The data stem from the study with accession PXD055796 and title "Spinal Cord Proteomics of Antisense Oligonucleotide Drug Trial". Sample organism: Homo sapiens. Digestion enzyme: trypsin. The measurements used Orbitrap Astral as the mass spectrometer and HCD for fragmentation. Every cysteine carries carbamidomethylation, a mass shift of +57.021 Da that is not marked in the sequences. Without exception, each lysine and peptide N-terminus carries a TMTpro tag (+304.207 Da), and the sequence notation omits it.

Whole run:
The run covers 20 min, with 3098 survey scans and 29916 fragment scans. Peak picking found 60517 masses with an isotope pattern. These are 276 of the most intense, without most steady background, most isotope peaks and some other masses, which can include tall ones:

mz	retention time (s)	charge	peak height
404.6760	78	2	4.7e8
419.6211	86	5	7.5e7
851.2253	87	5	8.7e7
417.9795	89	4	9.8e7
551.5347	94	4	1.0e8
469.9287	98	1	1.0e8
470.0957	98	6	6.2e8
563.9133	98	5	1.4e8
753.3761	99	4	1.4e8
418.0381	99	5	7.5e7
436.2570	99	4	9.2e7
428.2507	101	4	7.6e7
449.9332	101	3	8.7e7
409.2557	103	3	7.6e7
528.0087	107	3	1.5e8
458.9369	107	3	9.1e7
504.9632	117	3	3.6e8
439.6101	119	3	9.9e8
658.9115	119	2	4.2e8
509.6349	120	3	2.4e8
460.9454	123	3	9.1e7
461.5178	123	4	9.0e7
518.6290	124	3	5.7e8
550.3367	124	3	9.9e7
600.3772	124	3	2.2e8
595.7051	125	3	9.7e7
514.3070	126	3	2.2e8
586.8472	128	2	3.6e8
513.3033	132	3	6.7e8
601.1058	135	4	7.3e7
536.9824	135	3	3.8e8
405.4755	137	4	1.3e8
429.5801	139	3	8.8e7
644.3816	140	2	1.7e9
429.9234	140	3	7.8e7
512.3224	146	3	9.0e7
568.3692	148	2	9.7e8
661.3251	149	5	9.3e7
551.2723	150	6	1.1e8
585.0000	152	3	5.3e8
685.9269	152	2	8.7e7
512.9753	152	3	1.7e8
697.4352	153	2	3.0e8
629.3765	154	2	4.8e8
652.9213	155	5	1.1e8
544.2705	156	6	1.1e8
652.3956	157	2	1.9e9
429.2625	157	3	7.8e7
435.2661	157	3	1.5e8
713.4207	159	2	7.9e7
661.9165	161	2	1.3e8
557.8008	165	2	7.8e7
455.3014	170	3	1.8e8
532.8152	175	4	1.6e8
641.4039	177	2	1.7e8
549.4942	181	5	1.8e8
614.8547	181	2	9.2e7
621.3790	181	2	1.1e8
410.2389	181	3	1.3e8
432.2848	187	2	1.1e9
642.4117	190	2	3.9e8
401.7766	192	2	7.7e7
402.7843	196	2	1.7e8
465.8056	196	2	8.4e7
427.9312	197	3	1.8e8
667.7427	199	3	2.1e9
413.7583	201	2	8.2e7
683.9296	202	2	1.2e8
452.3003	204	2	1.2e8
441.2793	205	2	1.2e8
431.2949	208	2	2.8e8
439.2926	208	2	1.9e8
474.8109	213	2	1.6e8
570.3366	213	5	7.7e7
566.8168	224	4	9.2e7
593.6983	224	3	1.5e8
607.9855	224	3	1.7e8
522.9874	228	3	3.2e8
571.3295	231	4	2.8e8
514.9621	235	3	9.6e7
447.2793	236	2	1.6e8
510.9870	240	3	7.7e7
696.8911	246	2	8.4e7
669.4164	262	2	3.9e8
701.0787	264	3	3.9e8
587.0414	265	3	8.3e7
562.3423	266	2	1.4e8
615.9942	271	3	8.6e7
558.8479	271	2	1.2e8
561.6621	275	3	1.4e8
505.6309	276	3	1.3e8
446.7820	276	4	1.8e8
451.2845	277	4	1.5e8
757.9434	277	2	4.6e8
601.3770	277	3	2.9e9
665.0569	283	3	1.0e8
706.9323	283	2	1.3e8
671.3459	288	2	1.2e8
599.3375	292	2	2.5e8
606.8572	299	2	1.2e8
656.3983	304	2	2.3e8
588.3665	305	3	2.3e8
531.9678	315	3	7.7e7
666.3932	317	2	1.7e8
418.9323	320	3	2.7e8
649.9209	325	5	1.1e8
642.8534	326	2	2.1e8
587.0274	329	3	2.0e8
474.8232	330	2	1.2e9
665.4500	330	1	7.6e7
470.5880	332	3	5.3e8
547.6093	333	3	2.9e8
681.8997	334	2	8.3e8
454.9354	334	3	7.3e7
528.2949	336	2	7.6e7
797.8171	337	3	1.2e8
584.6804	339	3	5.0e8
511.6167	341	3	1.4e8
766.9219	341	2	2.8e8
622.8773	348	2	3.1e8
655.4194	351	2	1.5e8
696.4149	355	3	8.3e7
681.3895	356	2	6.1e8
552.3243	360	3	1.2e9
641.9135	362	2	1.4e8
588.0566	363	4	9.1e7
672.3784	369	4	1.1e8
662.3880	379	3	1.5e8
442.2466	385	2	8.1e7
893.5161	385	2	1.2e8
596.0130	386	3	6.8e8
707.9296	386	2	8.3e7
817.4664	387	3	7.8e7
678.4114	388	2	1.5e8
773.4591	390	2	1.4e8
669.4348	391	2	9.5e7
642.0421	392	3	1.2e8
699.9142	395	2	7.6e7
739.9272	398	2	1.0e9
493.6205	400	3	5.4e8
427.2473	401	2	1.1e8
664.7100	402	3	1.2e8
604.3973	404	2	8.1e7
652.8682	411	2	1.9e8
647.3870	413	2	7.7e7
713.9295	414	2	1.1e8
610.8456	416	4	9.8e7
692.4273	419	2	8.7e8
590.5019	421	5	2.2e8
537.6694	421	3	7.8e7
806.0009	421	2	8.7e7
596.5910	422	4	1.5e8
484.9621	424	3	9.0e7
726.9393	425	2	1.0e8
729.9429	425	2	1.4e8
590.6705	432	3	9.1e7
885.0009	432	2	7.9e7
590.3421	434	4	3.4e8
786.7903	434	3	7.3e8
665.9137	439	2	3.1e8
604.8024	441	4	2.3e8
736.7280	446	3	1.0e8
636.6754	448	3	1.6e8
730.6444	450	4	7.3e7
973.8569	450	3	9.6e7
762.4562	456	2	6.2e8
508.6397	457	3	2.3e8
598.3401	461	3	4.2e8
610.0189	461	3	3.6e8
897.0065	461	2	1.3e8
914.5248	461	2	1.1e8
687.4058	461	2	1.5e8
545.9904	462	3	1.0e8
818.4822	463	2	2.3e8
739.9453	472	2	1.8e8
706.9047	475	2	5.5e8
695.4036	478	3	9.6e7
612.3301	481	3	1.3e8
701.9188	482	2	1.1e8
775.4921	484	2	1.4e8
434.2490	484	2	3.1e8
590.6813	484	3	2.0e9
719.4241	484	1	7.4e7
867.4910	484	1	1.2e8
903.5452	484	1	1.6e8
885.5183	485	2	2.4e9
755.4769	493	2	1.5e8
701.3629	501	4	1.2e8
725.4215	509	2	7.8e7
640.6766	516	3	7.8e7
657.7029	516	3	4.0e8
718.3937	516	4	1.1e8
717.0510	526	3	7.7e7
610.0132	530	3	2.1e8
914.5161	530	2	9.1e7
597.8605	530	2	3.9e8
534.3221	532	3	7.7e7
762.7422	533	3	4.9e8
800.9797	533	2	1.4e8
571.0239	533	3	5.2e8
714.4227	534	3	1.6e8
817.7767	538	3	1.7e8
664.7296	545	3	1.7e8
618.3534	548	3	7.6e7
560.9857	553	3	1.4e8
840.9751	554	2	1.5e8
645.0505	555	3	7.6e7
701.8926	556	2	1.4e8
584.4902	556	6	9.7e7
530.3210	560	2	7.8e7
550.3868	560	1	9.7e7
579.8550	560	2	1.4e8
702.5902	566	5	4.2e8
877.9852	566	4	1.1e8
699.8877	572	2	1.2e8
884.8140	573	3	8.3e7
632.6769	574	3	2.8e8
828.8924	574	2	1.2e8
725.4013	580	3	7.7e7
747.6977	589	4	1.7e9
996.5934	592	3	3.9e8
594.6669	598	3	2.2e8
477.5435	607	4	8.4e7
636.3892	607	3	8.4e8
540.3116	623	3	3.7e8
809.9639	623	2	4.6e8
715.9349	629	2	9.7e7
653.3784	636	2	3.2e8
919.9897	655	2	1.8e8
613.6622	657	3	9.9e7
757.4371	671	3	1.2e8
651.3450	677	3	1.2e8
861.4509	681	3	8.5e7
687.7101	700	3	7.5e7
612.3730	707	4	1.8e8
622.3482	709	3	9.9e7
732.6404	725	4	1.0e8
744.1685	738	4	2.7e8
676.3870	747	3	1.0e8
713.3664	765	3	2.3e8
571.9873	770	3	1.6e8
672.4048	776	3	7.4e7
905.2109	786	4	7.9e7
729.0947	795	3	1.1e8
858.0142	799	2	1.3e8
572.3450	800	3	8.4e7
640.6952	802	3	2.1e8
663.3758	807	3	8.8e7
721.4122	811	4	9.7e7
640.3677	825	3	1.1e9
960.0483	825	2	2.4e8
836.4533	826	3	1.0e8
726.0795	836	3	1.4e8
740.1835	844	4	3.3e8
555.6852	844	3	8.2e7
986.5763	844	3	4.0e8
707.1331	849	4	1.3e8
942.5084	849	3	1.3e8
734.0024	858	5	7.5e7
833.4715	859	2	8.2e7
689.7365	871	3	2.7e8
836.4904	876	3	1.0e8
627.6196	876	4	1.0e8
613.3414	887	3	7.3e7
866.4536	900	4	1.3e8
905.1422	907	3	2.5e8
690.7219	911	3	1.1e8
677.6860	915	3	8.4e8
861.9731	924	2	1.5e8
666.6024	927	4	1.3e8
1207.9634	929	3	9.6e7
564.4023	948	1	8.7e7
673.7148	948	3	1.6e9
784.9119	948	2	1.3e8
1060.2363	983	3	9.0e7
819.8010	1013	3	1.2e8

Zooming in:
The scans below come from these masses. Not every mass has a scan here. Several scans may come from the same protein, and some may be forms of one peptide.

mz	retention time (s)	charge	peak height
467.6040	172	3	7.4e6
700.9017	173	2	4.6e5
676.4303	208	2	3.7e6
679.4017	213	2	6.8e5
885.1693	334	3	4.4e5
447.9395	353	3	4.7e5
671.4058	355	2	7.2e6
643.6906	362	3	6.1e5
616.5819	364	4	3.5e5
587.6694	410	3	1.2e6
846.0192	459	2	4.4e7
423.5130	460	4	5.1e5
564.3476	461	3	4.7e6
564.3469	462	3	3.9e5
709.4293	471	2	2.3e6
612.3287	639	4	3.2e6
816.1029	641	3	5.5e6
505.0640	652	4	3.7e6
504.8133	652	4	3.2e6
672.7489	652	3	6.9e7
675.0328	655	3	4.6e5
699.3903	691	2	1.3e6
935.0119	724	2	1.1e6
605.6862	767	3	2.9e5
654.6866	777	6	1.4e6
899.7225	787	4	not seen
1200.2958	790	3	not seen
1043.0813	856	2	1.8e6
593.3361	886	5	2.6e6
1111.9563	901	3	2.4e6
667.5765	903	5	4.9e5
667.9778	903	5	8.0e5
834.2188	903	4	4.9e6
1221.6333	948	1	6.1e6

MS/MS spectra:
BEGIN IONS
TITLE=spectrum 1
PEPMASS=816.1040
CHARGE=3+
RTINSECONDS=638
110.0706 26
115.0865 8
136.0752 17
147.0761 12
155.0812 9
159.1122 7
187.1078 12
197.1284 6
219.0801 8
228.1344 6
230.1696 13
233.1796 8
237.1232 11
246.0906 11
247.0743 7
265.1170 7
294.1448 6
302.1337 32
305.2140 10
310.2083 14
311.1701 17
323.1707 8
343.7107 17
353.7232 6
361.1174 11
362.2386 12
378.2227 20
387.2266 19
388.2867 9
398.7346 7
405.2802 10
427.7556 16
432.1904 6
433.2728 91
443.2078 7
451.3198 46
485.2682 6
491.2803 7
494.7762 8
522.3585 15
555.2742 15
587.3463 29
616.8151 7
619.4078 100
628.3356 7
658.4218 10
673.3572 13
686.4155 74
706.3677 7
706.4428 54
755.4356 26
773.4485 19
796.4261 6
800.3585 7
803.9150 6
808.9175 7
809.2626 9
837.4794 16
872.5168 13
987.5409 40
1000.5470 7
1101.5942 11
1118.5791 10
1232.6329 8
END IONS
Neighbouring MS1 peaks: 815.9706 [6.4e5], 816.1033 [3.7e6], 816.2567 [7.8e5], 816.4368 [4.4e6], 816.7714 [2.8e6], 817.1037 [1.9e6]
Peak identities:
| m/z | ion |
|---|---|
| 451.3198 | y1 +K |
| 522.3585 | y2 +A |
| 619.4078 | y3 +P |
| 310.2083 | y3²⁺ |
| 706.4428 | y4 +S |
| 353.7232 | y4²⁺ |
| 837.4794 | y5 +M |
| 1000.5470 | y6 +Y |
| 1101.5942 | y7 +T |
| 362.2386 | b1 +G |
| 433.2728 | b2 +A |
| 587.3463 | b4 +PG |
| 686.4155 | b5 +V |
| 773.4485 | b6 +S |
| 872.5168 | b7 +V |
| 987.5409 | b8 +D |
| 1118.5791 | b9 +M |
| 1232.6329 | b10 +N |
| 755.4356 | b6-H2O |
| 405.2802 | a2 |
| 658.4218 | a5 |
| 155.0812 | int(PG) |
| 159.1122 | int(VS-CO) |
| 187.1078 | int(VS) |
| 219.0801 | int(MS) |
| 228.1344 | int(NI) |
| 237.1232 | int(TY-CO) |
| 246.0906 | int(MN) |
| 247.0743 | int(DM) |
| 265.1170 | int(TY) |
| 302.1337 | int(SVD) |
| 361.1174 | int(DMN) |
| 555.2742 | int(PGVSVD) |
| 136.0752 | Y immonium |
| 305.2140 | whole tag |
Proposed peptides:
  GAPGVSVDMNITYMSPAK (prob. 99%)

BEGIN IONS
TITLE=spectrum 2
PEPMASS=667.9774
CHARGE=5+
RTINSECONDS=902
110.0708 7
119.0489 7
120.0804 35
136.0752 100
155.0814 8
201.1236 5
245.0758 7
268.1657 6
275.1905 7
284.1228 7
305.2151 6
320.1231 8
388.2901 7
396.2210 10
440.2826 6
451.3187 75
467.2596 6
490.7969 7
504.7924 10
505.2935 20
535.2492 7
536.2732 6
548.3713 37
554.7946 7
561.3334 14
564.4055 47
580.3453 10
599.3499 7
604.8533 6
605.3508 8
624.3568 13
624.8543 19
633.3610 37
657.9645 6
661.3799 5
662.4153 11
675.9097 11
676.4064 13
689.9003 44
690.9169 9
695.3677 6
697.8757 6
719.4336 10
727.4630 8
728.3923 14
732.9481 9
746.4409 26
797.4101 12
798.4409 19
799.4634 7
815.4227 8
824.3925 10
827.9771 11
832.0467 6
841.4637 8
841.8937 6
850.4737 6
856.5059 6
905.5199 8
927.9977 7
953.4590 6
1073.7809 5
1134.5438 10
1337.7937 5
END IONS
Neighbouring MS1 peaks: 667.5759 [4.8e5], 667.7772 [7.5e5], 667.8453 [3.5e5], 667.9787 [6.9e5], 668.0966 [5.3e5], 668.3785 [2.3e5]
Peak identities:
| m/z | ion |
|---|---|
| 451.3187 | y1 +K |
| 564.4055 | y2 +L |
| 727.4630 | y3 +Y |
| 856.5059 | y4 +E |
| 661.3799 | b3 +QVE |
| 798.4409 | b4 +H |
| 504.7924 | b6²⁺ +PL |
| 561.3334 | b7²⁺ +L |
| 604.8533 | b8²⁺ +S |
| 633.3610 | b9²⁺ +G |
| 689.9003 | b10²⁺ +L |
| 746.4409 | b11²⁺ +L |
| 827.9771 | b12²⁺ +Y |
| 697.8757 | y9-H2O²⁺ |
| 624.3568 | b9-H2O²⁺ |
| 624.8543 | b9-NH3²⁺ |
| 155.0814 | int(PG) |
| 201.1236 | int(LS) |
| 245.0758 | int(DE) |
| 268.1657 | int(PGL) |
| 396.2210 | int(PGLQ) |
| 467.2596 | int(PGLQA) |
| 580.3453 | int(PGLQAL) |
| 110.0708 | H immonium |
| 136.0752 | Y immonium |
| 305.2151 | whole tag |
| 505.2935 | b6²⁺ 13C |
| 605.3508 | b8²⁺ 13C |
Proposed peptides:
  QVEHPLLSGLLYPGLQALDEEYLK selected as M+2 (prob. 99%)

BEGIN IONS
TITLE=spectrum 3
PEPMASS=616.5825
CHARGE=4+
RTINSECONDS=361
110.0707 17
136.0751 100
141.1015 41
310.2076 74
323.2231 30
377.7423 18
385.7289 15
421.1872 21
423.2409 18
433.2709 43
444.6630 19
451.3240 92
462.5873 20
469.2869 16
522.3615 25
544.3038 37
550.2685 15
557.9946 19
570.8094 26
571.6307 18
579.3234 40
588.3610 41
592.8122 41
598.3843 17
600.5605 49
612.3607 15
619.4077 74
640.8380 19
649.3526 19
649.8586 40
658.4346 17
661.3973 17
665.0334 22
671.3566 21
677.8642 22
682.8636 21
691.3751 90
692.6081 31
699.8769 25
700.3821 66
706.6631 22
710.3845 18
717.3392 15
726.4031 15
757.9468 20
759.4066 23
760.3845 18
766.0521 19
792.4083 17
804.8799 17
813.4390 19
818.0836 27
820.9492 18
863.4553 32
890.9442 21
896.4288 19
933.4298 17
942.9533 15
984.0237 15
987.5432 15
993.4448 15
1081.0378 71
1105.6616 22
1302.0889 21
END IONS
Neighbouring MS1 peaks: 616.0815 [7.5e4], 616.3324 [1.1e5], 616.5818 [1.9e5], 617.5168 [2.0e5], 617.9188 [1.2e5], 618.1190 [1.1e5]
Peak identities: no ion series assigned
Proposed peptides: not identified

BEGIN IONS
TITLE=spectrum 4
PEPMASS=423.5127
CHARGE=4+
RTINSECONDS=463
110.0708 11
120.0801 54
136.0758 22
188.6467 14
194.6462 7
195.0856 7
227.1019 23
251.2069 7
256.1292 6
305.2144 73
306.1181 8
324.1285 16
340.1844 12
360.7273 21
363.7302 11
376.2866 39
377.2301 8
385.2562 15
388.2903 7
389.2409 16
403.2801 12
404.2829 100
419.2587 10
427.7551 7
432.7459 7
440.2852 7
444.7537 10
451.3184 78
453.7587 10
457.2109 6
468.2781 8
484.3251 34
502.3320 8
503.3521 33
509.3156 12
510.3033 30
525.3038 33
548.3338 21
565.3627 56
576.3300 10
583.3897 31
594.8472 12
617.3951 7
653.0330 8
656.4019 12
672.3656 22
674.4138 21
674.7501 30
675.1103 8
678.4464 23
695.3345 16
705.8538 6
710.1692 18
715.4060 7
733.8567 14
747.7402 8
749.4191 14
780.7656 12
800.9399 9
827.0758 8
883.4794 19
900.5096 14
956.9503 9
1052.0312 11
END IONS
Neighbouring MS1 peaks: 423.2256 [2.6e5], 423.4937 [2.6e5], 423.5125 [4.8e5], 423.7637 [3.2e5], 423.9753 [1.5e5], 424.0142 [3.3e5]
Peak identities:
| m/z | ion |
|---|---|
| 451.3184 | y1 +K |
| 565.3627 | y2 +N |
| 678.4464 | y3 +L |
| 509.3156 | y6²⁺ +PEI |
| 594.8472 | y8²⁺ +NG |
| 404.2829 | b1 +V |
| 503.3521 | b2 +V |
| 617.3951 | b3 +N |
| 674.4138 | b4 +G |
| 900.5096 | b6 +PE |
| 548.3338 | y2-NH3 |
| 656.4019 | b4-H2O |
| 883.4794 | b6-NH3 |
| 376.2866 | a1 |
| 419.2587 | prec-NH3⁴⁺ |
| 340.1844 | int(PEI) |
| 305.2144 | whole tag |
Proposed peptides:
  VVNGPEILNK (prob. 99%)
Another precursor seems to contribute: YGFIEGHVVIPR/4 at m/z 423.49, with y3 385.2562, y4 484.3251, y5 583.3897, b3 672.3656

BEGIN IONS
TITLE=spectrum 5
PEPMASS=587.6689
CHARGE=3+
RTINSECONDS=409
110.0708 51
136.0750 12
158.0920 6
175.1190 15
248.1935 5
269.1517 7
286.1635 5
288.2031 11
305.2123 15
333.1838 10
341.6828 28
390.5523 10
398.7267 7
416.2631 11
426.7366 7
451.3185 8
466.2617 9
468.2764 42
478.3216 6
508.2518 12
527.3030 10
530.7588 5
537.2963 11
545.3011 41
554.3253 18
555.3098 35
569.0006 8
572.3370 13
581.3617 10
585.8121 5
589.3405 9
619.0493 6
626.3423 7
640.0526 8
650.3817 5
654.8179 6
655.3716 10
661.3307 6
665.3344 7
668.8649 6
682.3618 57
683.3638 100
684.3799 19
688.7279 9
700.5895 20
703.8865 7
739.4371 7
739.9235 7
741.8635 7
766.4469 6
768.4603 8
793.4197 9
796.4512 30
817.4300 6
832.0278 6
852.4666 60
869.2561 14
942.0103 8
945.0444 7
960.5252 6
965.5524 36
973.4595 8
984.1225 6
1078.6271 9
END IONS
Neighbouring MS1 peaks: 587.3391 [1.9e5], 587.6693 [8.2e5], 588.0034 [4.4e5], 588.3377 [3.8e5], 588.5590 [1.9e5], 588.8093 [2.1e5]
Peak identities:
| m/z | ion |
|---|---|
| 175.1190 | y1 +R |
| 288.2031 | y2 +L |
| 416.2631 | y3 +Q |
| 545.3011 | y4 +E |
| 682.3618 | y5 +H |
| 341.6828 | y5²⁺ |
| 852.4666 | y7 +GL |
| 426.7366 | y7²⁺ |
| 965.5524 | y8 +L |
| 1078.6271 | y9 +L |
| 468.2764 | b1 +Y |
| 555.3098 | b2 +S |
| 683.3638 | b3 +Q |
| 796.4512 | b4 +L |
| 158.0920 | y1-NH3 |
| 665.3344 | y5-NH3 |
| 537.2963 | b2-H2O |
| 655.3716 | a3 |
| 768.4603 | a4 |
| 508.2518 | int(LHEQ) |
| 110.0708 | H immonium |
| 136.0750 | Y immonium |
| 305.2123 | whole tag |
Proposed peptides:
  YSQLLGLHEQLR (prob. 99%)

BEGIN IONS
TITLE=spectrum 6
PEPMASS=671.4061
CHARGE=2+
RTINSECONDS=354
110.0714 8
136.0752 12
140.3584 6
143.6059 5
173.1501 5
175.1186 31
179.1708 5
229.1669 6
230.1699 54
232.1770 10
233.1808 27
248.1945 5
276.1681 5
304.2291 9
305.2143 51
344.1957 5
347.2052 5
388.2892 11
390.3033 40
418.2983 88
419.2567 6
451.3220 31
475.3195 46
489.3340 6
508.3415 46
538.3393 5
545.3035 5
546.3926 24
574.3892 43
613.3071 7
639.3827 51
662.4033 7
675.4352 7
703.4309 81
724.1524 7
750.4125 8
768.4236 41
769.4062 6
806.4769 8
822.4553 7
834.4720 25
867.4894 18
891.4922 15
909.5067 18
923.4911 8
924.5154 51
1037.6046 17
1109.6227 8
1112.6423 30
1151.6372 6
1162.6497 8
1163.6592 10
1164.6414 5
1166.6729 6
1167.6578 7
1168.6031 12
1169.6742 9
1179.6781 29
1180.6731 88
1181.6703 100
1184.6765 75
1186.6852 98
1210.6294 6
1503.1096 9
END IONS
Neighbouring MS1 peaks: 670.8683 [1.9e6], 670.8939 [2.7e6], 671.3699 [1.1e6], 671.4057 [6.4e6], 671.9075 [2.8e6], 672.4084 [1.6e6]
Peak identities:
| m/z | ion |
|---|---|
| 451.3220 | y1 +K |
| 508.3415 | y2 +G |
| 639.3827 | y3 +M |
| 768.4236 | y4 +E |
| 867.4894 | y5 +V |
| 924.5154 | y6 +G |
| 418.2983 | b1 +L |
| 475.3195 | b2 +G |
| 574.3892 | b3 +V |
| 703.4309 | b4 +E |
| 834.4720 | b5 +M |
| 891.4922 | b6 +G |
| 750.4125 | y4-H2O |
| 390.3033 | a1 |
| 546.3926 | a3 |
| 675.4352 | a4 |
| 806.4769 | a5 |
| 662.4033 | prec-H2O²⁺ |
| 305.2143 | whole tag |
Proposed peptides:
  LGVEMGK (prob. 99%)

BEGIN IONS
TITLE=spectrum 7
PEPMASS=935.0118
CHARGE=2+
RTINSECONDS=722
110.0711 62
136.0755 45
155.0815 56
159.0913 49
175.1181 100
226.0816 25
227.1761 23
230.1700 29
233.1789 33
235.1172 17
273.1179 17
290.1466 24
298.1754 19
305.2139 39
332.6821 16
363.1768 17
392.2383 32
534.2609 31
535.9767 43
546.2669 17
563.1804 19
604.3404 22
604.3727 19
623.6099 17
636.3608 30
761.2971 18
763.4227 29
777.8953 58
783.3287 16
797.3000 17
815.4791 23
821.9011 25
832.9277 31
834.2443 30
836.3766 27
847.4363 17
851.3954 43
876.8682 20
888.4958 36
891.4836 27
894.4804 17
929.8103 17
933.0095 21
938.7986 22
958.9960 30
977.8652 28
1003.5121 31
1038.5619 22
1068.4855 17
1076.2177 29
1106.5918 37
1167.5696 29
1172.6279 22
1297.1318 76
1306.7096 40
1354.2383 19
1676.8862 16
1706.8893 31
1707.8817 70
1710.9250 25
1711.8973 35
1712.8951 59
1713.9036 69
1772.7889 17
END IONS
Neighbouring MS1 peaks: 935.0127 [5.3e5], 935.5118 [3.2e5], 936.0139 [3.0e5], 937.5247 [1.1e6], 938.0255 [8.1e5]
Peak identities:
| m/z | ion |
|---|---|
| 175.1181 | y1 +R |
| 290.1466 | y2 +D |
| 815.4791 | y6 |
| 1106.5918 | y8 +QY |
| 1306.7096 | y10 +TV |
| 763.4227 | b5 |
| 891.4836 | b6 +Q |
| 273.1179 | y2-NH3 |
| 1676.8862 | b12-H2O |
| 136.0755 | Y immonium |
| 159.0913 | W immonium |
| 305.2139 | whole tag |
Proposed peptides:
  SGNTVQYWLLLDR (prob. 99%)

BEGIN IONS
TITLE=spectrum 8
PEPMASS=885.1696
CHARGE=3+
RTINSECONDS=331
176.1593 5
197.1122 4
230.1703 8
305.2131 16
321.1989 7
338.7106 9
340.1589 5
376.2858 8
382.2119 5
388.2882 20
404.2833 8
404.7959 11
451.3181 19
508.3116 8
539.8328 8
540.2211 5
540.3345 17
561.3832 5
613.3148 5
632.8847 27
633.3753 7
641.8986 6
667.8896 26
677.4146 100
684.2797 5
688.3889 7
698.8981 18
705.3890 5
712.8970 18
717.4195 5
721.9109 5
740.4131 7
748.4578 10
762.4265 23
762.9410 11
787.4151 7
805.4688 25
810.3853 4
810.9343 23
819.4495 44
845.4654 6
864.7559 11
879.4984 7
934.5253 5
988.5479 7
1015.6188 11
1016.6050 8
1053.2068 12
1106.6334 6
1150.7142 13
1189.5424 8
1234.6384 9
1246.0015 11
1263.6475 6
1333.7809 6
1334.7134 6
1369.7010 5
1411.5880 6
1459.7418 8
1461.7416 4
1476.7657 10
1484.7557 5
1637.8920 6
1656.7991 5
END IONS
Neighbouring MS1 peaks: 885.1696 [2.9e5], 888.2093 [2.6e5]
Peak identities:
| m/z | ion |
|---|---|
| 451.3181 | y1 +K |
| 677.4146 | y3 +PE |
| 748.4578 | y4 +A |
| 805.4688 | y5 +G |
| 1015.6188 | y7 +PL |
| 508.3116 | y7²⁺ |
| 787.4151 | y12²⁺ |
| 404.2833 | b1 +V |
| 540.3345 | b4²⁺ +KQD |
| 1150.7142 | b5 +A |
| 632.8847 | b6²⁺ +N |
| 712.8970 | b7²⁺ +C |
| 762.4265 | b8²⁺ +V |
| 1637.8920 | b9 +N |
| 819.4495 | b9²⁺ |
| 988.5479 | b13²⁺ |
| 1484.7557 | y11-H2O |
| 810.9343 | b9-NH3²⁺ |
| 376.2858 | a1 |
| 305.2131 | whole tag |
Proposed peptides:
  VKQDANCVNPLGAPEK selected as M+1 (prob. 99%)

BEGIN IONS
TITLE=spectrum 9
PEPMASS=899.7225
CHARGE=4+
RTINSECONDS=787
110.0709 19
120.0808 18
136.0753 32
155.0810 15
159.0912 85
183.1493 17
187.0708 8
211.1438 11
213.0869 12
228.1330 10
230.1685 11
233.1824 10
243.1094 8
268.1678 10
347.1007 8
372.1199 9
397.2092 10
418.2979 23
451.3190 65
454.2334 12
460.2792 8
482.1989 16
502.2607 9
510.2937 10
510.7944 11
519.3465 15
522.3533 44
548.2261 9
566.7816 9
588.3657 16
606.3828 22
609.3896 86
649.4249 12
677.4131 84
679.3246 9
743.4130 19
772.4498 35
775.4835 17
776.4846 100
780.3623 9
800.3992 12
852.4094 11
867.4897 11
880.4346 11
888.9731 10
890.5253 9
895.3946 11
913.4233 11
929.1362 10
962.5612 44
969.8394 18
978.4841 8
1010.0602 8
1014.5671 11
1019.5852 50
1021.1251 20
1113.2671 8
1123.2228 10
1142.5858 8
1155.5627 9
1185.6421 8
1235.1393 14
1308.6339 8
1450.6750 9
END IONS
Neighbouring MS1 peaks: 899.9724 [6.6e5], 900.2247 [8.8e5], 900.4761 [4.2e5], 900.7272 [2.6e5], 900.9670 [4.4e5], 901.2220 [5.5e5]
Peak identities:
| m/z | ion |
|---|---|
| 451.3190 | y1 +K |
| 522.3533 | y2 +A |
| 609.3896 | y3 +S |
| 772.4498 | y4 +Y |
| 1014.5671 | y6 +NQ |
| 1155.5627 | y18²⁺ |
| 418.2979 | b1 +I |
| 519.3465 | b2 +T |
| 606.3828 | b3 +S |
| 677.4131 | b4 +A |
| 776.4846 | b5 +V |
| 962.5612 | b6 +W |
| 1019.5852 | b7 +G |
| 1235.1393 | b21²⁺ |
| 588.3657 | b3-H2O |
| 649.4249 | a4 |
| 155.0810 | int(GP) |
| 183.1493 | int(PL-CO) |
| 187.0708 | int(GE) |
| 211.1438 | int(PL) |
| 228.1330 | int(LN) |
| 243.1094 | int(NQ) |
| 268.1678 | int(GPL) |
| 347.1007 | int(GEC) |
| 397.2092 | int(PLGE) |
| 110.0709 | H immonium |
| 136.0753 | Y immonium |
| 159.0912 | W immonium |
Proposed peptides:
  ITSAVWGPLGECIIAGHESGELNQYSAK (prob. 99%)

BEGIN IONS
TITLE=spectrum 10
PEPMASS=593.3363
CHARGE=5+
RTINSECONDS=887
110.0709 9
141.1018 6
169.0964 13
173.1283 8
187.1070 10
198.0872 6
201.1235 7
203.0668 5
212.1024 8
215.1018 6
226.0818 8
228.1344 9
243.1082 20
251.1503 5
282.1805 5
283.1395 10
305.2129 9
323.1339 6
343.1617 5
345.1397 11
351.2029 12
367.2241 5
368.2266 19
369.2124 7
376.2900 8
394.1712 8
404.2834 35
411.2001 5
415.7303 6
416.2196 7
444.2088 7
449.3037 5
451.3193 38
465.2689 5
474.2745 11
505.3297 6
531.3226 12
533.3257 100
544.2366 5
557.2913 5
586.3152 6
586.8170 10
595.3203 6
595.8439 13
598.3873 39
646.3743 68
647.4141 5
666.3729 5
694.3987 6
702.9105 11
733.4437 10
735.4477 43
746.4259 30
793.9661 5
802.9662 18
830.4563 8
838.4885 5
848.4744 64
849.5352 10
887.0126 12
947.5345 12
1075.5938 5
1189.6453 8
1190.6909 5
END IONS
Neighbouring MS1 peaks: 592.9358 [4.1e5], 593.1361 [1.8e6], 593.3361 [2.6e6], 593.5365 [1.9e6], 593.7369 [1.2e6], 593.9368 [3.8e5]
Peak identities:
| m/z | ion |
|---|---|
| 451.3193 | y1 +K |
| 598.3873 | y2 +F |
| 735.4477 | y3 +H |
| 368.2266 | y3²⁺ |
| 531.3226 | y6²⁺ +NVL |
| 1190.6909 | y7 +E |
| 595.8439 | y7²⁺ |
| 646.3743 | y8²⁺ +T |
| 702.9105 | y9²⁺ +I |
| 746.4259 | y10²⁺ +S |
| 802.9662 | y11²⁺ +I |
| 838.4885 | y12²⁺ +A |
| 887.0126 | y13²⁺ +P |
| 404.2834 | b1 +V |
| 533.3257 | b2 +E |
| 733.4437 | b4 +LS |
| 848.4744 | b5 +D |
| 947.5345 | b6 +V |
| 1075.5938 | b7 +Q |
| 1189.6453 | b8 +N |
| 694.3987 | y9-NH3²⁺ |
| 793.9661 | y11-H2O²⁺ |
| 830.4563 | b5-H2O |
| 376.2900 | a1 |
| 505.3297 | a2 |
| 141.1018 | int(PA-CO) |
| 169.0964 | int(PA) |
| 173.1283 | int(LS-CO) |
| 187.1070 | int(DV-CO) |
| 201.1235 | int(LS) |
| 203.0668 | int(SD) |
| 212.1024 | int(NP) |
| 215.1018 | int(DV) |
| 228.1344 | int(VQ) |
| 243.1082 | int(QN) |
| 251.1503 | int(LH) |
| 282.1805 | int(PAI) |
| 283.1395 | int(NPA) |
| 343.1617 | int(DVQ) |
| 345.1397 | int(TEN) |
| 369.2124 | int(PAIS) |
| 411.2001 | int(QNPA) |
| 444.2088 | int(TENV) |
| 110.0709 | H immonium |
| 305.2129 | whole tag |
Proposed peptides:
  VELSDVQNPAISITENVLHFK selected as M+1 (prob. 99%)

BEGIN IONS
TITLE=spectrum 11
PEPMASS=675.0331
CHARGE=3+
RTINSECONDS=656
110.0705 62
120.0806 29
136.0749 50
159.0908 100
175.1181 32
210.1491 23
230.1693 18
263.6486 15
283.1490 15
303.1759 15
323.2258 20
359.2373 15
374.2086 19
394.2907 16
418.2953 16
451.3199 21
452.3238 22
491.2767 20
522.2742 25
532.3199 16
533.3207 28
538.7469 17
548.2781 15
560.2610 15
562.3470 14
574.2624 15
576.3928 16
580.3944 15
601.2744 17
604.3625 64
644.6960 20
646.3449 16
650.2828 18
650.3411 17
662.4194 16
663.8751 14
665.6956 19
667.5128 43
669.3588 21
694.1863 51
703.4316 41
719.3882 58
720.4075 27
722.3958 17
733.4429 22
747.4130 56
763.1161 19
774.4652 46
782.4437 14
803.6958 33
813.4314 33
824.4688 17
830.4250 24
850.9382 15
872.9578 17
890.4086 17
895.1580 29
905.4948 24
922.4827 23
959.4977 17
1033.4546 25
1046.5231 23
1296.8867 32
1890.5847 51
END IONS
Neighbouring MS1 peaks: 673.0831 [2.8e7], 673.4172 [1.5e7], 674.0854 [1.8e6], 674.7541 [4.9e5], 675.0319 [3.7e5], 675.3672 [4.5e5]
Peak identities:
| m/z | ion |
|---|---|
| 175.1181 | y1 +R |
| 359.2373 | y3 +LA |
| 747.4130 | y6 +PYQ |
| 374.2086 | y6²⁺ |
| 418.2953 | b1 +I |
| 533.3207 | b2 +D |
| 604.3625 | b3 +A |
| 703.4316 | b4 +V |
| 774.4652 | b5 +A |
| 1046.5231 | y9-NH3 |
| 669.3588 | prec-NH3³⁺ |
| 136.0749 | Y immonium |
| 159.0908 | W immonium |
Proposed peptides:
  IDAVAWNTTPYQLAR (prob. 99%)

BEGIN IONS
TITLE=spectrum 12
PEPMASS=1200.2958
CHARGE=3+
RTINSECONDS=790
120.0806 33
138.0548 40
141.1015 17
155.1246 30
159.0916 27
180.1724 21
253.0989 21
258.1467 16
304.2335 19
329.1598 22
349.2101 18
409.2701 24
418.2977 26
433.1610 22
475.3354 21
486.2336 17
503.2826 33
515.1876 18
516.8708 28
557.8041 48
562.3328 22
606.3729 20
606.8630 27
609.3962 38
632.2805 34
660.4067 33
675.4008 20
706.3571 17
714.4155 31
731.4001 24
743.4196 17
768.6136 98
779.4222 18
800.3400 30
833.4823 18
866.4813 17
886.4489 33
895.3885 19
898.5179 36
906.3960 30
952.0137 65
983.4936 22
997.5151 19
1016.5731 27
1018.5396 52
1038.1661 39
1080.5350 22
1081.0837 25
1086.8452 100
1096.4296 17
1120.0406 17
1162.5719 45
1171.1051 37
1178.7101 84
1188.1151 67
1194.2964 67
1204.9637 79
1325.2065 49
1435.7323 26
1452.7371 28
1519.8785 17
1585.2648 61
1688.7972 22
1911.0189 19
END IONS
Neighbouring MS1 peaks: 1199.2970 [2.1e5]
Peak identities: no ion series assigned
Proposed peptides: not identified

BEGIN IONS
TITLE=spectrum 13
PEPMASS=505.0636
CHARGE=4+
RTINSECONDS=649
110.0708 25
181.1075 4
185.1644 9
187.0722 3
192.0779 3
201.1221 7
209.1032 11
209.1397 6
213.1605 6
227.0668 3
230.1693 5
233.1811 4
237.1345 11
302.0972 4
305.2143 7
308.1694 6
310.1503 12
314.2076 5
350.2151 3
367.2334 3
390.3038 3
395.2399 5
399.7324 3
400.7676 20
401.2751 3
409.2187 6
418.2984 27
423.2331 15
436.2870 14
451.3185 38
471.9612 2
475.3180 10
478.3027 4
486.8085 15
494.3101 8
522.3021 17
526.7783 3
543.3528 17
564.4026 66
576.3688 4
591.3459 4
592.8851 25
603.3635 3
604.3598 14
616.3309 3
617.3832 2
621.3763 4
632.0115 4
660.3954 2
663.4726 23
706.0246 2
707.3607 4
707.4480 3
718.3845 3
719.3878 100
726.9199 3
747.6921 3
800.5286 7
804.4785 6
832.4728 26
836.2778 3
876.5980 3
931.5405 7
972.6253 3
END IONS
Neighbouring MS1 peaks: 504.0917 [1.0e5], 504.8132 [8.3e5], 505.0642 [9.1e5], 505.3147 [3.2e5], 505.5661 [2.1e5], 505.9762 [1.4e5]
Peak identities:
| m/z | ion |
|---|---|
| 451.3185 | y1 +K |
| 564.4026 | y2 +L |
| 663.4726 | y3 +V |
| 800.5286 | y4 +H |
| 400.7676 | y4²⁺ |
| 436.2870 | y5²⁺ +A |
| 486.8085 | y6²⁺ +T |
| 543.3528 | y7²⁺ +I |
| 592.8851 | y8²⁺ +V |
| 418.2984 | b1 +L |
| 475.3180 | b2 +G |
| 604.3598 | b3 +E |
| 719.3878 | b4 +D |
| 832.4728 | b5 +I |
| 931.5405 | b6 +V |
| 726.9199 | b11²⁺ |
| 478.3027 | y6-NH3²⁺ |
| 390.3038 | a1 |
| 576.3688 | a3 |
| 804.4785 | a5 |
| 181.1075 | int(AH-CO) |
| 185.1644 | int(IV-CO) |
| 187.0722 | int(GE) |
| 209.1032 | int(AH) |
| 209.1397 | int(HV-CO) |
| 213.1605 | int(IV) |
| 237.1345 | int(HV) |
| 302.0972 | int(GED) |
| 308.1694 | int(AHV) |
| 310.1503 | int(TAH) |
| 314.2076 | int(VIT) |
| 350.2151 | int(HVL) |
| 409.2187 | int(TAHV) |
| 423.2331 | int(ITAH) |
| 110.0708 | H immonium |
| 305.2143 | whole tag |
Proposed peptides:
  LGEDIVITAHVLK selected as M+1 (prob. 99%)

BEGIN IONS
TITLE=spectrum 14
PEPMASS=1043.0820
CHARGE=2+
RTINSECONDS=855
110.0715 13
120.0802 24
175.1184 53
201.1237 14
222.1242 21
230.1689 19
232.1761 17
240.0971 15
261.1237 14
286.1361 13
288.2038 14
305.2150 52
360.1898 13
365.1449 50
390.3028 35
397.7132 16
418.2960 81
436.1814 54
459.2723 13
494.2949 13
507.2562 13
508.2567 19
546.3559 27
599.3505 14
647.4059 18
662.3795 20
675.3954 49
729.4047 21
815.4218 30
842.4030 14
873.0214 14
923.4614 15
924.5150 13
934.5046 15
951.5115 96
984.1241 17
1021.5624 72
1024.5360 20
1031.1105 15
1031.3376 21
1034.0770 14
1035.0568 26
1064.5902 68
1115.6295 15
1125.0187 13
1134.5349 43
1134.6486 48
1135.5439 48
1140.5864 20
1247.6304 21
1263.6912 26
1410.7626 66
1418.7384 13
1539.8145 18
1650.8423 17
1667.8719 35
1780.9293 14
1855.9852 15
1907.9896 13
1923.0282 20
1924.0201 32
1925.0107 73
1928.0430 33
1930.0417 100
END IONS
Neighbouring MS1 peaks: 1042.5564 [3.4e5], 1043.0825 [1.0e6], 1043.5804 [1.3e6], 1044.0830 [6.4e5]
Peak identities:
| m/z | ion |
|---|---|
| 175.1184 | y1 +R |
| 288.2038 | y2 +L |
| 662.3795 | y6 |
| 924.5150 | y8 +YV |
| 1021.5624 | y9 +P |
| 1134.6486 | y10 +L |
| 1263.6912 | y11 +E |
| 1410.7626 | y12 +F |
| 1539.8145 | y13 +E |
| 1667.8719 | y14 +Q |
| 418.2960 | b1 +L |
| 546.3559 | b2 +Q |
| 675.3954 | b3 +E |
| 951.5115 | b5 +FE |
| 1064.5902 | b6 +L |
| 1650.8423 | y14-NH3 |
| 1780.9293 | b13-NH3 |
| 390.3028 | a1 |
| 647.4059 | a3 |
| 1034.0770 | prec-H2O²⁺ |
| 201.1237 | int(VT) |
| 261.1237 | int(PY) |
| 360.1898 | int(PYV) |
| 120.0802 | F immonium |
| 305.2150 | whole tag |
Proposed peptides:
  LQEFELPYVSVTSLR (prob. 99%)

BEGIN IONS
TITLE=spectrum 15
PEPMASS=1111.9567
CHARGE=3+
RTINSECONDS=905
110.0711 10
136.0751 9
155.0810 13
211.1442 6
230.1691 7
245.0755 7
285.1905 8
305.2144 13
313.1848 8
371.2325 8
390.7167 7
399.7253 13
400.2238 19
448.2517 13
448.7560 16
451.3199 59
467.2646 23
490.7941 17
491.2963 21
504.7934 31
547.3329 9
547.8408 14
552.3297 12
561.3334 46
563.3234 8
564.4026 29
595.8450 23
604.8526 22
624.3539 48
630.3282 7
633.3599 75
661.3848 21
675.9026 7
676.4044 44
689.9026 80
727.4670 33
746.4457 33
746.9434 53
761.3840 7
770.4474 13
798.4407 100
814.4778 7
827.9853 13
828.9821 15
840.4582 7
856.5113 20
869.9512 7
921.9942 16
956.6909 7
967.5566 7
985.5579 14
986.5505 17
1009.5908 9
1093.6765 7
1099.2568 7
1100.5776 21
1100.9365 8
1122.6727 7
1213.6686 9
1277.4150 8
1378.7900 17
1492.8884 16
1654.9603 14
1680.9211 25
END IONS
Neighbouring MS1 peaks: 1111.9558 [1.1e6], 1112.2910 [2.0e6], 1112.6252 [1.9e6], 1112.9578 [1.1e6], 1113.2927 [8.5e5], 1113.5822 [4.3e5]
Peak identities:
| m/z | ion |
|---|---|
| 451.3199 | y1 +K |
| 564.4026 | y2 +L |
| 727.4670 | y3 +Y |
| 856.5113 | y4 +E |
| 985.5579 | y5 +E |
| 1100.5776 | y6 +D |
| 1213.6686 | y7 +L |
| 840.4582 | y12²⁺ |
| 921.9942 | y13²⁺ +Y |
| 661.3848 | b3 +QVE |
| 798.4407 | b4 +H |
| 399.7253 | b4²⁺ |
| 448.2517 | b5²⁺ +P |
| 504.7934 | b6²⁺ +L |
| 561.3334 | b7²⁺ +L |
| 604.8526 | b8²⁺ +S |
| 633.3599 | b9²⁺ +G |
| 1378.7900 | b10 +L |
| 689.9026 | b10²⁺ |
| 746.4457 | b11²⁺ +L |
| 1654.9603 | b12 +Y |
| 827.9853 | b12²⁺ |
| 390.7167 | b4-H2O²⁺ |
| 552.3297 | b7-H2O²⁺ |
| 595.8450 | b8-H2O²⁺ |
| 624.3539 | b9-H2O²⁺ |
| 770.4474 | a4 |
| 155.0810 | int(PG) |
| 211.1442 | int(PL) |
| 245.0755 | int(DE) |
| 313.1848 | int(LQA) |
| 467.2646 | int(PGLQA) |
| 110.0711 | H immonium |
| 136.0751 | Y immonium |
| 305.2144 | whole tag |
| 746.9434 | b11²⁺ 13C |
Proposed peptides:
  QVEHPLLSGLLYPGLQALDEEYLK (prob. 99%)

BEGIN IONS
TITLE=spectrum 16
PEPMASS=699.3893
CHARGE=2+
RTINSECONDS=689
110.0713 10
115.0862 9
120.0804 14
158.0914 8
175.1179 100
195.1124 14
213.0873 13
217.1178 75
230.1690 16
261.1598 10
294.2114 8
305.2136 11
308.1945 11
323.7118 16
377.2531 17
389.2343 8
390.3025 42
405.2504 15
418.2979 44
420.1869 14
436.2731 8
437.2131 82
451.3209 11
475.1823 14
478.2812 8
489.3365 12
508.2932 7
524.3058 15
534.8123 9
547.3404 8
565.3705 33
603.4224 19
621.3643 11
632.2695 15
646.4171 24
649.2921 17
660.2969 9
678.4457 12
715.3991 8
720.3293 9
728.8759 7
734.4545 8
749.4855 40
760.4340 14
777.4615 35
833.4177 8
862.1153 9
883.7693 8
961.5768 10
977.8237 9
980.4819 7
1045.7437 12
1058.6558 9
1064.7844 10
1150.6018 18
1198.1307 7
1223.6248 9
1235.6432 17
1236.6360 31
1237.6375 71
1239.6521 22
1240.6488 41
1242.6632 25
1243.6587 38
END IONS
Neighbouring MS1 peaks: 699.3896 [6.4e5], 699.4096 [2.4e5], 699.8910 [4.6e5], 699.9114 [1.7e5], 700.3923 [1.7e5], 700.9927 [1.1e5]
Peak identities:
| m/z | ion |
|---|---|
| 175.1179 | y1 +R |
| 437.2131 | y3 +FD |
| 649.2921 | y5 +PD |
| 720.3293 | y6 +A |
| 833.4177 | y7 +L |
| 980.4819 | y8 +F |
| 418.2979 | b1 +L |
| 565.3705 | b2 +F |
| 678.4457 | b3 +L |
| 749.4855 | b4 +A |
| 158.0914 | y1-NH3 |
| 420.1869 | y3-NH3 |
| 632.2695 | y5-NH3 |
| 390.3025 | a1 |
| 475.1823 | int(PDFD) |
| 120.0804 | F immonium |
| 305.2136 | whole tag |
Proposed peptides:
  LFLAPDFDR (prob. 99%)

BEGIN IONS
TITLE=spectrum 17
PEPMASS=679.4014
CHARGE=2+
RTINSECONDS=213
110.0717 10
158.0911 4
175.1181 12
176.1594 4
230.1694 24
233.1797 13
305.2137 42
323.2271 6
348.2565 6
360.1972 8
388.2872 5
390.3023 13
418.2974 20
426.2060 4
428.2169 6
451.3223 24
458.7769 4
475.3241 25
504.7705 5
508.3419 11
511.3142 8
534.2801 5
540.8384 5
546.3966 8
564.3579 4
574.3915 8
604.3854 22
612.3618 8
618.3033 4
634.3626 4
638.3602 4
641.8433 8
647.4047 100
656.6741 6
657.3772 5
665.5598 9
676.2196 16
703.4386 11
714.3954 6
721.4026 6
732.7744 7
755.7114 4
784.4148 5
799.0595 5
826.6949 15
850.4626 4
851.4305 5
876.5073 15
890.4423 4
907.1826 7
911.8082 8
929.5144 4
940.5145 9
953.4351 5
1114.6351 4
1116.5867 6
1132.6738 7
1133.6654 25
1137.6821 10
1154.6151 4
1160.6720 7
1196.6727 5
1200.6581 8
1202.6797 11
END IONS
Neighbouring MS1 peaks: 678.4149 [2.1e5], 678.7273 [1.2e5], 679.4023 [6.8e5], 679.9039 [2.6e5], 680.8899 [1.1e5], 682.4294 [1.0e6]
Compared with scan 6, the neutral mass is about 15.99 Da heavier. Recurring here: that scan's b1, b2, b3, b4, y1 and y2. Shifted by that mass: that scan's b5 to 850.4626, y4 to 784.4148, y6 to 940.5145.
Peak identities:
| m/z | ion |
|---|---|
| 451.3223 | y1 +K |
| 508.3419 | y2 +G |
| 784.4148 | y4 +EM(ox) |
| 940.5145 | y6 +GV |
| 418.2974 | b1 +L |
| 475.3241 | b2 +G |
| 574.3915 | b3 +V |
| 703.4386 | b4 +E |
| 850.4626 | b5 +M(ox) |
| 638.3602 | y3-NH3 |
| 390.3023 | a1 |
| 546.3966 | a3 |
| 647.4047 | prec-CH4SO²⁺ |
| 305.2137 | whole tag |
Proposed peptides:
  LGVEM(ox)GK (prob. 99%)

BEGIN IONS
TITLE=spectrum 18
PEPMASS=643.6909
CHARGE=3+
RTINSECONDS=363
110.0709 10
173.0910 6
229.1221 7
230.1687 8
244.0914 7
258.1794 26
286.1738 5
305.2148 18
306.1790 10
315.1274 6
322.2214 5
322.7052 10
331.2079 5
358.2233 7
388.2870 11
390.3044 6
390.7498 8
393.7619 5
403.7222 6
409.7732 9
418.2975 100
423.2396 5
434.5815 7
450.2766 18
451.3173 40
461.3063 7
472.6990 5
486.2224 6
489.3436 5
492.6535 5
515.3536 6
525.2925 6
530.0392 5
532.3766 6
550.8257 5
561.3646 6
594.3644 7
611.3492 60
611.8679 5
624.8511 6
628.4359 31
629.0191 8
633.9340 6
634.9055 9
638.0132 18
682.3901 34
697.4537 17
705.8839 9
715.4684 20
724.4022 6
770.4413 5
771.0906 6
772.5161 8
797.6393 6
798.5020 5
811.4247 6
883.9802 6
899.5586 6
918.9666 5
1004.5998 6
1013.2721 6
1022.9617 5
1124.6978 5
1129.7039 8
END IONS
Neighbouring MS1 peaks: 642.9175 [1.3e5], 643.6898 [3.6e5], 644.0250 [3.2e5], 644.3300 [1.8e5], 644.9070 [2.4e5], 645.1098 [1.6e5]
Peak identities:
| m/z | ion |
|---|---|
| 451.3173 | y1 +K |
| 611.3492 | y2 +C |
| 306.1790 | y2²⁺ |
| 682.3901 | y3 +A |
| 811.4247 | y4 +E |
| 418.2975 | b1 +L |
| 515.3536 | b2 +P |
| 628.4359 | b3 +L |
| 715.4684 | b4 +S |
| 1004.5998 | b7 +TTS |
| 697.4537 | b4-H2O |
| 798.5020 | b5-H2O |
| 899.5586 | b6-H2O |
| 390.3044 | a1 |
| 638.0132 | prec-NH3³⁺ |
| 244.0914 | int(NE) |
| 315.1274 | int(NEA) |
| 305.2148 | whole tag |
Proposed peptides:
  LPLSTTSNEACK (prob. 99%)

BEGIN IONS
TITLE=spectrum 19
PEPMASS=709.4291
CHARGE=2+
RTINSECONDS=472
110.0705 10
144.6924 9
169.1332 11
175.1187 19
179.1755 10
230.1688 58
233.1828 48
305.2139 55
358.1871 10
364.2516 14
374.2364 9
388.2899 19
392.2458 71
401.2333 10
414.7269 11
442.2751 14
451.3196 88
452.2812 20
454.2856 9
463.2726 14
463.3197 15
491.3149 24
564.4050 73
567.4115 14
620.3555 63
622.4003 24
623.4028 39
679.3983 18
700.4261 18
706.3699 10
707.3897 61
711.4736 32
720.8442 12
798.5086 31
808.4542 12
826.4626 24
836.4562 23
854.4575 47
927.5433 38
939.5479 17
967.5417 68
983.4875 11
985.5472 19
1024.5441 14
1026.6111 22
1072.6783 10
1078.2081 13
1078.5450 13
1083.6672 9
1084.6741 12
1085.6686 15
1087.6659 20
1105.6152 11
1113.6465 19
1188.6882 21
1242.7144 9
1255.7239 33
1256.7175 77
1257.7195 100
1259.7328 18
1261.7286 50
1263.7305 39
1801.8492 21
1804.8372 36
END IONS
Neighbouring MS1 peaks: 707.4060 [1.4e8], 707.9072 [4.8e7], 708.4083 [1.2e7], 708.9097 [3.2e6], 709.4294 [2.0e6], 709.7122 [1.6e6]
Peak identities:
| m/z | ion |
|---|---|
| 451.3196 | y1 +K |
| 564.4050 | y2 +L |
| 711.4736 | y3 +F |
| 798.5086 | y4 +S |
| 927.5433 | y5 +E |
| 1026.6111 | y6 +V |
| 392.2458 | b1 +S |
| 491.3149 | b2 +V |
| 620.3555 | b3 +E |
| 707.3897 | b4 +S |
| 854.4575 | b5 +F |
| 967.5417 | b6 +L |
| 836.4562 | b5-H2O |
| 364.2516 | a1 |
| 463.3197 | a2 |
| 679.3983 | a4 |
| 826.4626 | a5 |
| 939.5479 | a6 |
| 700.4261 | prec-H2O²⁺ |
| 305.2139 | whole tag |
Proposed peptides:
  SVESFLK (prob. 99%)

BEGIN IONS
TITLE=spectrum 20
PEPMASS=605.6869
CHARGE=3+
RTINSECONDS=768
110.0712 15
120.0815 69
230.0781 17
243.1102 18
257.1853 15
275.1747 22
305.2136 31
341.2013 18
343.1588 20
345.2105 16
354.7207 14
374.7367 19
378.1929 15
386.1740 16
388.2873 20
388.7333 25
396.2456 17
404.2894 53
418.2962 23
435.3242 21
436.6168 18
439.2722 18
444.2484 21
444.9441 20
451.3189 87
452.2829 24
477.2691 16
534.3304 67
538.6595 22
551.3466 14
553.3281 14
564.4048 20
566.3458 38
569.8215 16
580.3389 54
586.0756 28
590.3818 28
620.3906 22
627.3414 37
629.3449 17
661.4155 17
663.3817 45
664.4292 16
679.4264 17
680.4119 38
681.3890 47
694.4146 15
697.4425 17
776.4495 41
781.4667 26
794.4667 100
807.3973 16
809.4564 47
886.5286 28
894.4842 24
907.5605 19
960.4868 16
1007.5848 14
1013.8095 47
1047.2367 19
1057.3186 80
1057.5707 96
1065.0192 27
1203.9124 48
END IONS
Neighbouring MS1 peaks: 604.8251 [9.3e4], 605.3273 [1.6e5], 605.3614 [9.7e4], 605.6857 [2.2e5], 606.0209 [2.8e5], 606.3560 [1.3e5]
Peak identities:
| m/z | ion |
|---|---|
| 451.3189 | y1 +K |
| 566.3458 | y2 +D |
| 679.4264 | y3 +L |
| 452.2829 | b1 +F |
| 580.3389 | b2 +Q |
| 681.3890 | b3 +T |
| 794.4667 | b4 +L |
| 907.5605 | b5 +I |
| 661.4155 | y3-H2O |
| 663.3817 | b3-H2O |
| 776.4495 | b4-H2O |
| 343.1588 | int(IND) |
| 120.0815 | F immonium |
| 305.2136 | whole tag |
Proposed peptides:
  FQTLINDLDK (prob. 98%)

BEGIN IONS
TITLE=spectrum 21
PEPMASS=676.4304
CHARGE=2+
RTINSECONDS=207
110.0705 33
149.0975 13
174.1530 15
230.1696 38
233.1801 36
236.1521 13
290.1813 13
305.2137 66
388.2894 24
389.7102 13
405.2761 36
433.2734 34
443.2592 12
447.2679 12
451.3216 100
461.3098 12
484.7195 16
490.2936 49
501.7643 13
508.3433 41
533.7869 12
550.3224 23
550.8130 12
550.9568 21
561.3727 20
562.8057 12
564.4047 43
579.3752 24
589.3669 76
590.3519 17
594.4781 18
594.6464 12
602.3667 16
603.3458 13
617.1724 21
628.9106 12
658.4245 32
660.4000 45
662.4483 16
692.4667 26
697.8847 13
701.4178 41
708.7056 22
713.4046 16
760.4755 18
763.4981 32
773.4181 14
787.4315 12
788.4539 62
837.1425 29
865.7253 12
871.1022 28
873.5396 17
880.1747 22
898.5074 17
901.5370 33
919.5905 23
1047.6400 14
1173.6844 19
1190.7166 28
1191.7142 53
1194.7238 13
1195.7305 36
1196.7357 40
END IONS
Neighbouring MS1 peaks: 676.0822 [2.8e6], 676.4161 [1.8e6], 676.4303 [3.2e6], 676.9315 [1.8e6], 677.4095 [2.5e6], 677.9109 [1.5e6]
Peak identities:
| m/z | ion |
|---|---|
| 451.3216 | y1 +K |
| 564.4047 | y2 +L |
| 692.4667 | y3 +Q |
| 763.4981 | y4 +A |
| 919.5905 | y6 +GV |
| 433.2734 | b1 +Q |
| 490.2936 | b2 +G |
| 589.3669 | b3 +V |
| 660.4000 | b4 +A |
| 788.4539 | b5 +Q |
| 901.5370 | b6 +L |
| 405.2761 | a1 |
| 561.3727 | a3 |
| 305.2137 | whole tag |
Proposed peptides:
  QGVAQLK (prob. 99%)

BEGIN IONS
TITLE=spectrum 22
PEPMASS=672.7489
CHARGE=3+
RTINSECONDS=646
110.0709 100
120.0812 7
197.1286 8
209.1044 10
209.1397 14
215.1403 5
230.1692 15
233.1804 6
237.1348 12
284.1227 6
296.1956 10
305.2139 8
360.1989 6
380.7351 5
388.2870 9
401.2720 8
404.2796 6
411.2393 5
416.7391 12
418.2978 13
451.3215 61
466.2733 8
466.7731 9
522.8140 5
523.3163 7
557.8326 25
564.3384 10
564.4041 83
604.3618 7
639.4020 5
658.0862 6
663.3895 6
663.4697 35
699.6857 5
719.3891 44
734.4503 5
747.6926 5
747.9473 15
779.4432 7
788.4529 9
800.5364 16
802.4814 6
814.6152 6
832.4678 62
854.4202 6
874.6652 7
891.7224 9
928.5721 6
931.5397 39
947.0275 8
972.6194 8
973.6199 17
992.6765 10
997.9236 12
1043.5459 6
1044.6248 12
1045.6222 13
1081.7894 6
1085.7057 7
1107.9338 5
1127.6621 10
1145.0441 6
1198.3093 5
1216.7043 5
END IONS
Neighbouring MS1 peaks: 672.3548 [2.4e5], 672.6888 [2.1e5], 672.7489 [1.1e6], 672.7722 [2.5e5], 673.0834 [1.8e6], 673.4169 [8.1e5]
Peak identities:
| m/z | ion |
|---|---|
| 451.3215 | y1 +K |
| 564.4041 | y2 +L |
| 663.4697 | y3 +V |
| 800.5364 | y4 +H |
| 972.6194 | y6 +TA |
| 1085.7057 | y7 +I |
| 418.2978 | b1 +L |
| 604.3618 | b3 +GE |
| 719.3891 | b4 +D |
| 832.4678 | b5 +I |
| 931.5397 | b6 +V |
| 1044.6248 | b7 +I |
| 1216.7043 | b9 +TA |
| 1127.6621 | b8-H2O |
| 197.1286 | int(IT-H2O) |
| 209.1044 | int(AH) |
| 209.1397 | int(HV-CO) |
| 215.1403 | int(IT) |
| 237.1348 | int(HV) |
| 110.0709 | H immonium |
| 305.2139 | whole tag |
| 1045.6222 | b7 13C |
Proposed peptides:
  LGEDIVITAHVLK (prob. 99%)

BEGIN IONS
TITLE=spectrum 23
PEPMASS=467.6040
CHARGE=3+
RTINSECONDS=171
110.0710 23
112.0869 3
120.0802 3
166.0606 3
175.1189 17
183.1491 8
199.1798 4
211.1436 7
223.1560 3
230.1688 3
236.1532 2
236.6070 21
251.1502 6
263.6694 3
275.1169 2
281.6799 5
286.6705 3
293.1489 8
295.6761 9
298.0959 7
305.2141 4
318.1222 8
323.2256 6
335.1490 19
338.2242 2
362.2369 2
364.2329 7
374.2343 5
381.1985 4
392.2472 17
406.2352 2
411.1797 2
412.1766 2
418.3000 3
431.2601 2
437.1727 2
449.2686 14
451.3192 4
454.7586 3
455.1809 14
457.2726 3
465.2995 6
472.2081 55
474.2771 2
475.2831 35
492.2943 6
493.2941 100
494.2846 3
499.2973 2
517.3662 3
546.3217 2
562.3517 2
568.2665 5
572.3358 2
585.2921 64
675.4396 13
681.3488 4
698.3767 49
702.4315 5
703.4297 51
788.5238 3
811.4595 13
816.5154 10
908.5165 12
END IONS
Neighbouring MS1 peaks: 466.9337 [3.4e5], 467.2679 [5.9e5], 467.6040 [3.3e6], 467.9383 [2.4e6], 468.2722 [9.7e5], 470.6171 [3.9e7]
Peak identities:
| m/z | ion |
|---|---|
| 175.1189 | y1 +R |
| 335.1490 | y2 +C |
| 472.2081 | y3 +H |
| 236.6070 | y3²⁺ |
| 585.2921 | y4 +I |
| 293.1489 | y4²⁺ |
| 698.3767 | y5 +L |
| 811.4595 | y6 +L |
| 406.2352 | y6²⁺ |
| 908.5165 | y7 +P |
| 454.7586 | y7²⁺ |
| 392.2472 | b1 +S |
| 493.2941 | b2 +T |
| 703.4297 | b4 +PL |
| 816.5154 | b5 +L |
| 318.1222 | y2-NH3 |
| 455.1809 | y3-NH3 |
| 568.2665 | y4-NH3 |
| 681.3488 | y5-NH3 |
| 475.2831 | b2-H2O |
| 572.3358 | b3-H2O |
| 465.2995 | a2 |
| 562.3517 | a3 |
| 675.4396 | a4 |
| 788.5238 | a5 |
| 183.1491 | int(PL-CO) |
| 211.1436 | int(PL) |
| 223.1560 | int(IH-CO) |
| 251.1502 | int(IH) |
| 298.0959 | int(HC) |
| 364.2329 | int(LIH) |
| 411.1797 | int(IHC) |
| 110.0710 | H immonium |
| 112.0869 | R-NH3 immonium |
| 305.2141 | whole tag |
Proposed peptides:
  STPLLIHCR (prob. 99%)

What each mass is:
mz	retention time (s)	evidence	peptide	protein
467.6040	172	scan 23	STPLLIHCR	PTPRC
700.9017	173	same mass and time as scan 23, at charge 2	STPLLIHCR	PTPRC
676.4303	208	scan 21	QGVAQLK	RASA4B (or a close relative)
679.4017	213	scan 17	LGVEM(ox)GK	PRPSAP2
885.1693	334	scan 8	VKQDANCVNPLGAPEK selected as M+1	PTPRC
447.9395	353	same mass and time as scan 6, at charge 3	LGVEMGK	PRPSAP2
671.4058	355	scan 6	LGVEMGK	PRPSAP2
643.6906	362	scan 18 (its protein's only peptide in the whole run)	LPLSTTSNEACK	TTC38 (rests on one peptide)
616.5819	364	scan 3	unknown	-
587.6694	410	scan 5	YSQLLGLHEQLR	SNX17
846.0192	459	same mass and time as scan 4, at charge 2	VVNGPEILNK	NSF
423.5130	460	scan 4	VVNGPEILNK	NSF
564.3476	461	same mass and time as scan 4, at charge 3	VVNGPEILNK	NSF
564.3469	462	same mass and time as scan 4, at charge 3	VVNGPEILNK	NSF
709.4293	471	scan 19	SVESFLK	RASA4B
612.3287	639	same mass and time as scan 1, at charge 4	GAPGVSVDMNITYMSPAK	ACOT13
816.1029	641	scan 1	GAPGVSVDMNITYMSPAK	ACOT13
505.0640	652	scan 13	LGEDIVITAHVLK selected as M+1	ACOT13
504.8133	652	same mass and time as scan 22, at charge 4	LGEDIVITAHVLK	ACOT13
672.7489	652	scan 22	LGEDIVITAHVLK	ACOT13
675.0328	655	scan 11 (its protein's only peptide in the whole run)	IDAVAWNTTPYQLAR	TARS2 (rests on one peptide)
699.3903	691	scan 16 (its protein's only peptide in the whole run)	LFLAPDFDR	HACD3 (rests on one peptide)
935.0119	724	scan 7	SGNTVQYWLLLDR	DAAM1
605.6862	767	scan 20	FQTLINDLDK	DAAM1
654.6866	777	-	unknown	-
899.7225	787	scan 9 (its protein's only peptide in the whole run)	ITSAVWGPLGECIIAGHESGELNQYSAK	EIF3I (rests on one peptide)
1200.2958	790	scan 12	unknown	-
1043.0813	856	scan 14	LQEFELPYVSVTSLR	SNX17
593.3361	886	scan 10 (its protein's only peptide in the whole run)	VELSDVQNPAISITENVLHFK selected as M+1	HACD3 (rests on one peptide)
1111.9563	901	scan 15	QVEHPLLSGLLYPGLQALDEEYLK	YARS1
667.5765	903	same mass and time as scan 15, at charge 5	QVEHPLLSGLLYPGLQALDEEYLK	YARS1
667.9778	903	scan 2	QVEHPLLSGLLYPGLQALDEEYLK selected as M+2	YARS1
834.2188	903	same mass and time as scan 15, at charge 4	QVEHPLLSGLLYPGLQALDEEYLK	YARS1
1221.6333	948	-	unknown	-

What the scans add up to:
- Scans 1, 13 and 22: 2 peptides of Acyl-coenzyme A thioesterase 13 (ACOT13, Q9NPJ3). These scans cover residues 78-108 of its 140 residues.
- Scans 5 and 14: 2 peptides of Sorting nexin-17 (SNX17, Q15036). These scans cover residues 37-48 and 179-193 of its 470 residues.
- Scans 7 and 20: 2 peptides of Disheveled-associated activator of morphogenesis 1 (DAAM1, Q9Y4D1). These scans cover residues 257-266 and 395-407 of its 1078 residues.
- Scans 8 and 23: 2 peptides of Receptor-type tyrosine-protein phosphatase C (PTPRC, P08575). These scans cover residues 1162-1170 and 1255-1270 of its 1306 residues.
- Scans 10 and 16: 2 peptides of Very-long-chain (3R)-3-hydroxyacyl-CoA dehydratase 3 (HACD3, Q9P035). These scans cover residues 23-43 and 101-109 of its 362 residues.
- Scans 19 and 21: 2 peptides of Ras GTPase-activating protein 4B (RASA4B, C9J798). These scans cover residues 351-357 and 534-540 of its 803 residues. 1 of the peptides could also come from a close relative.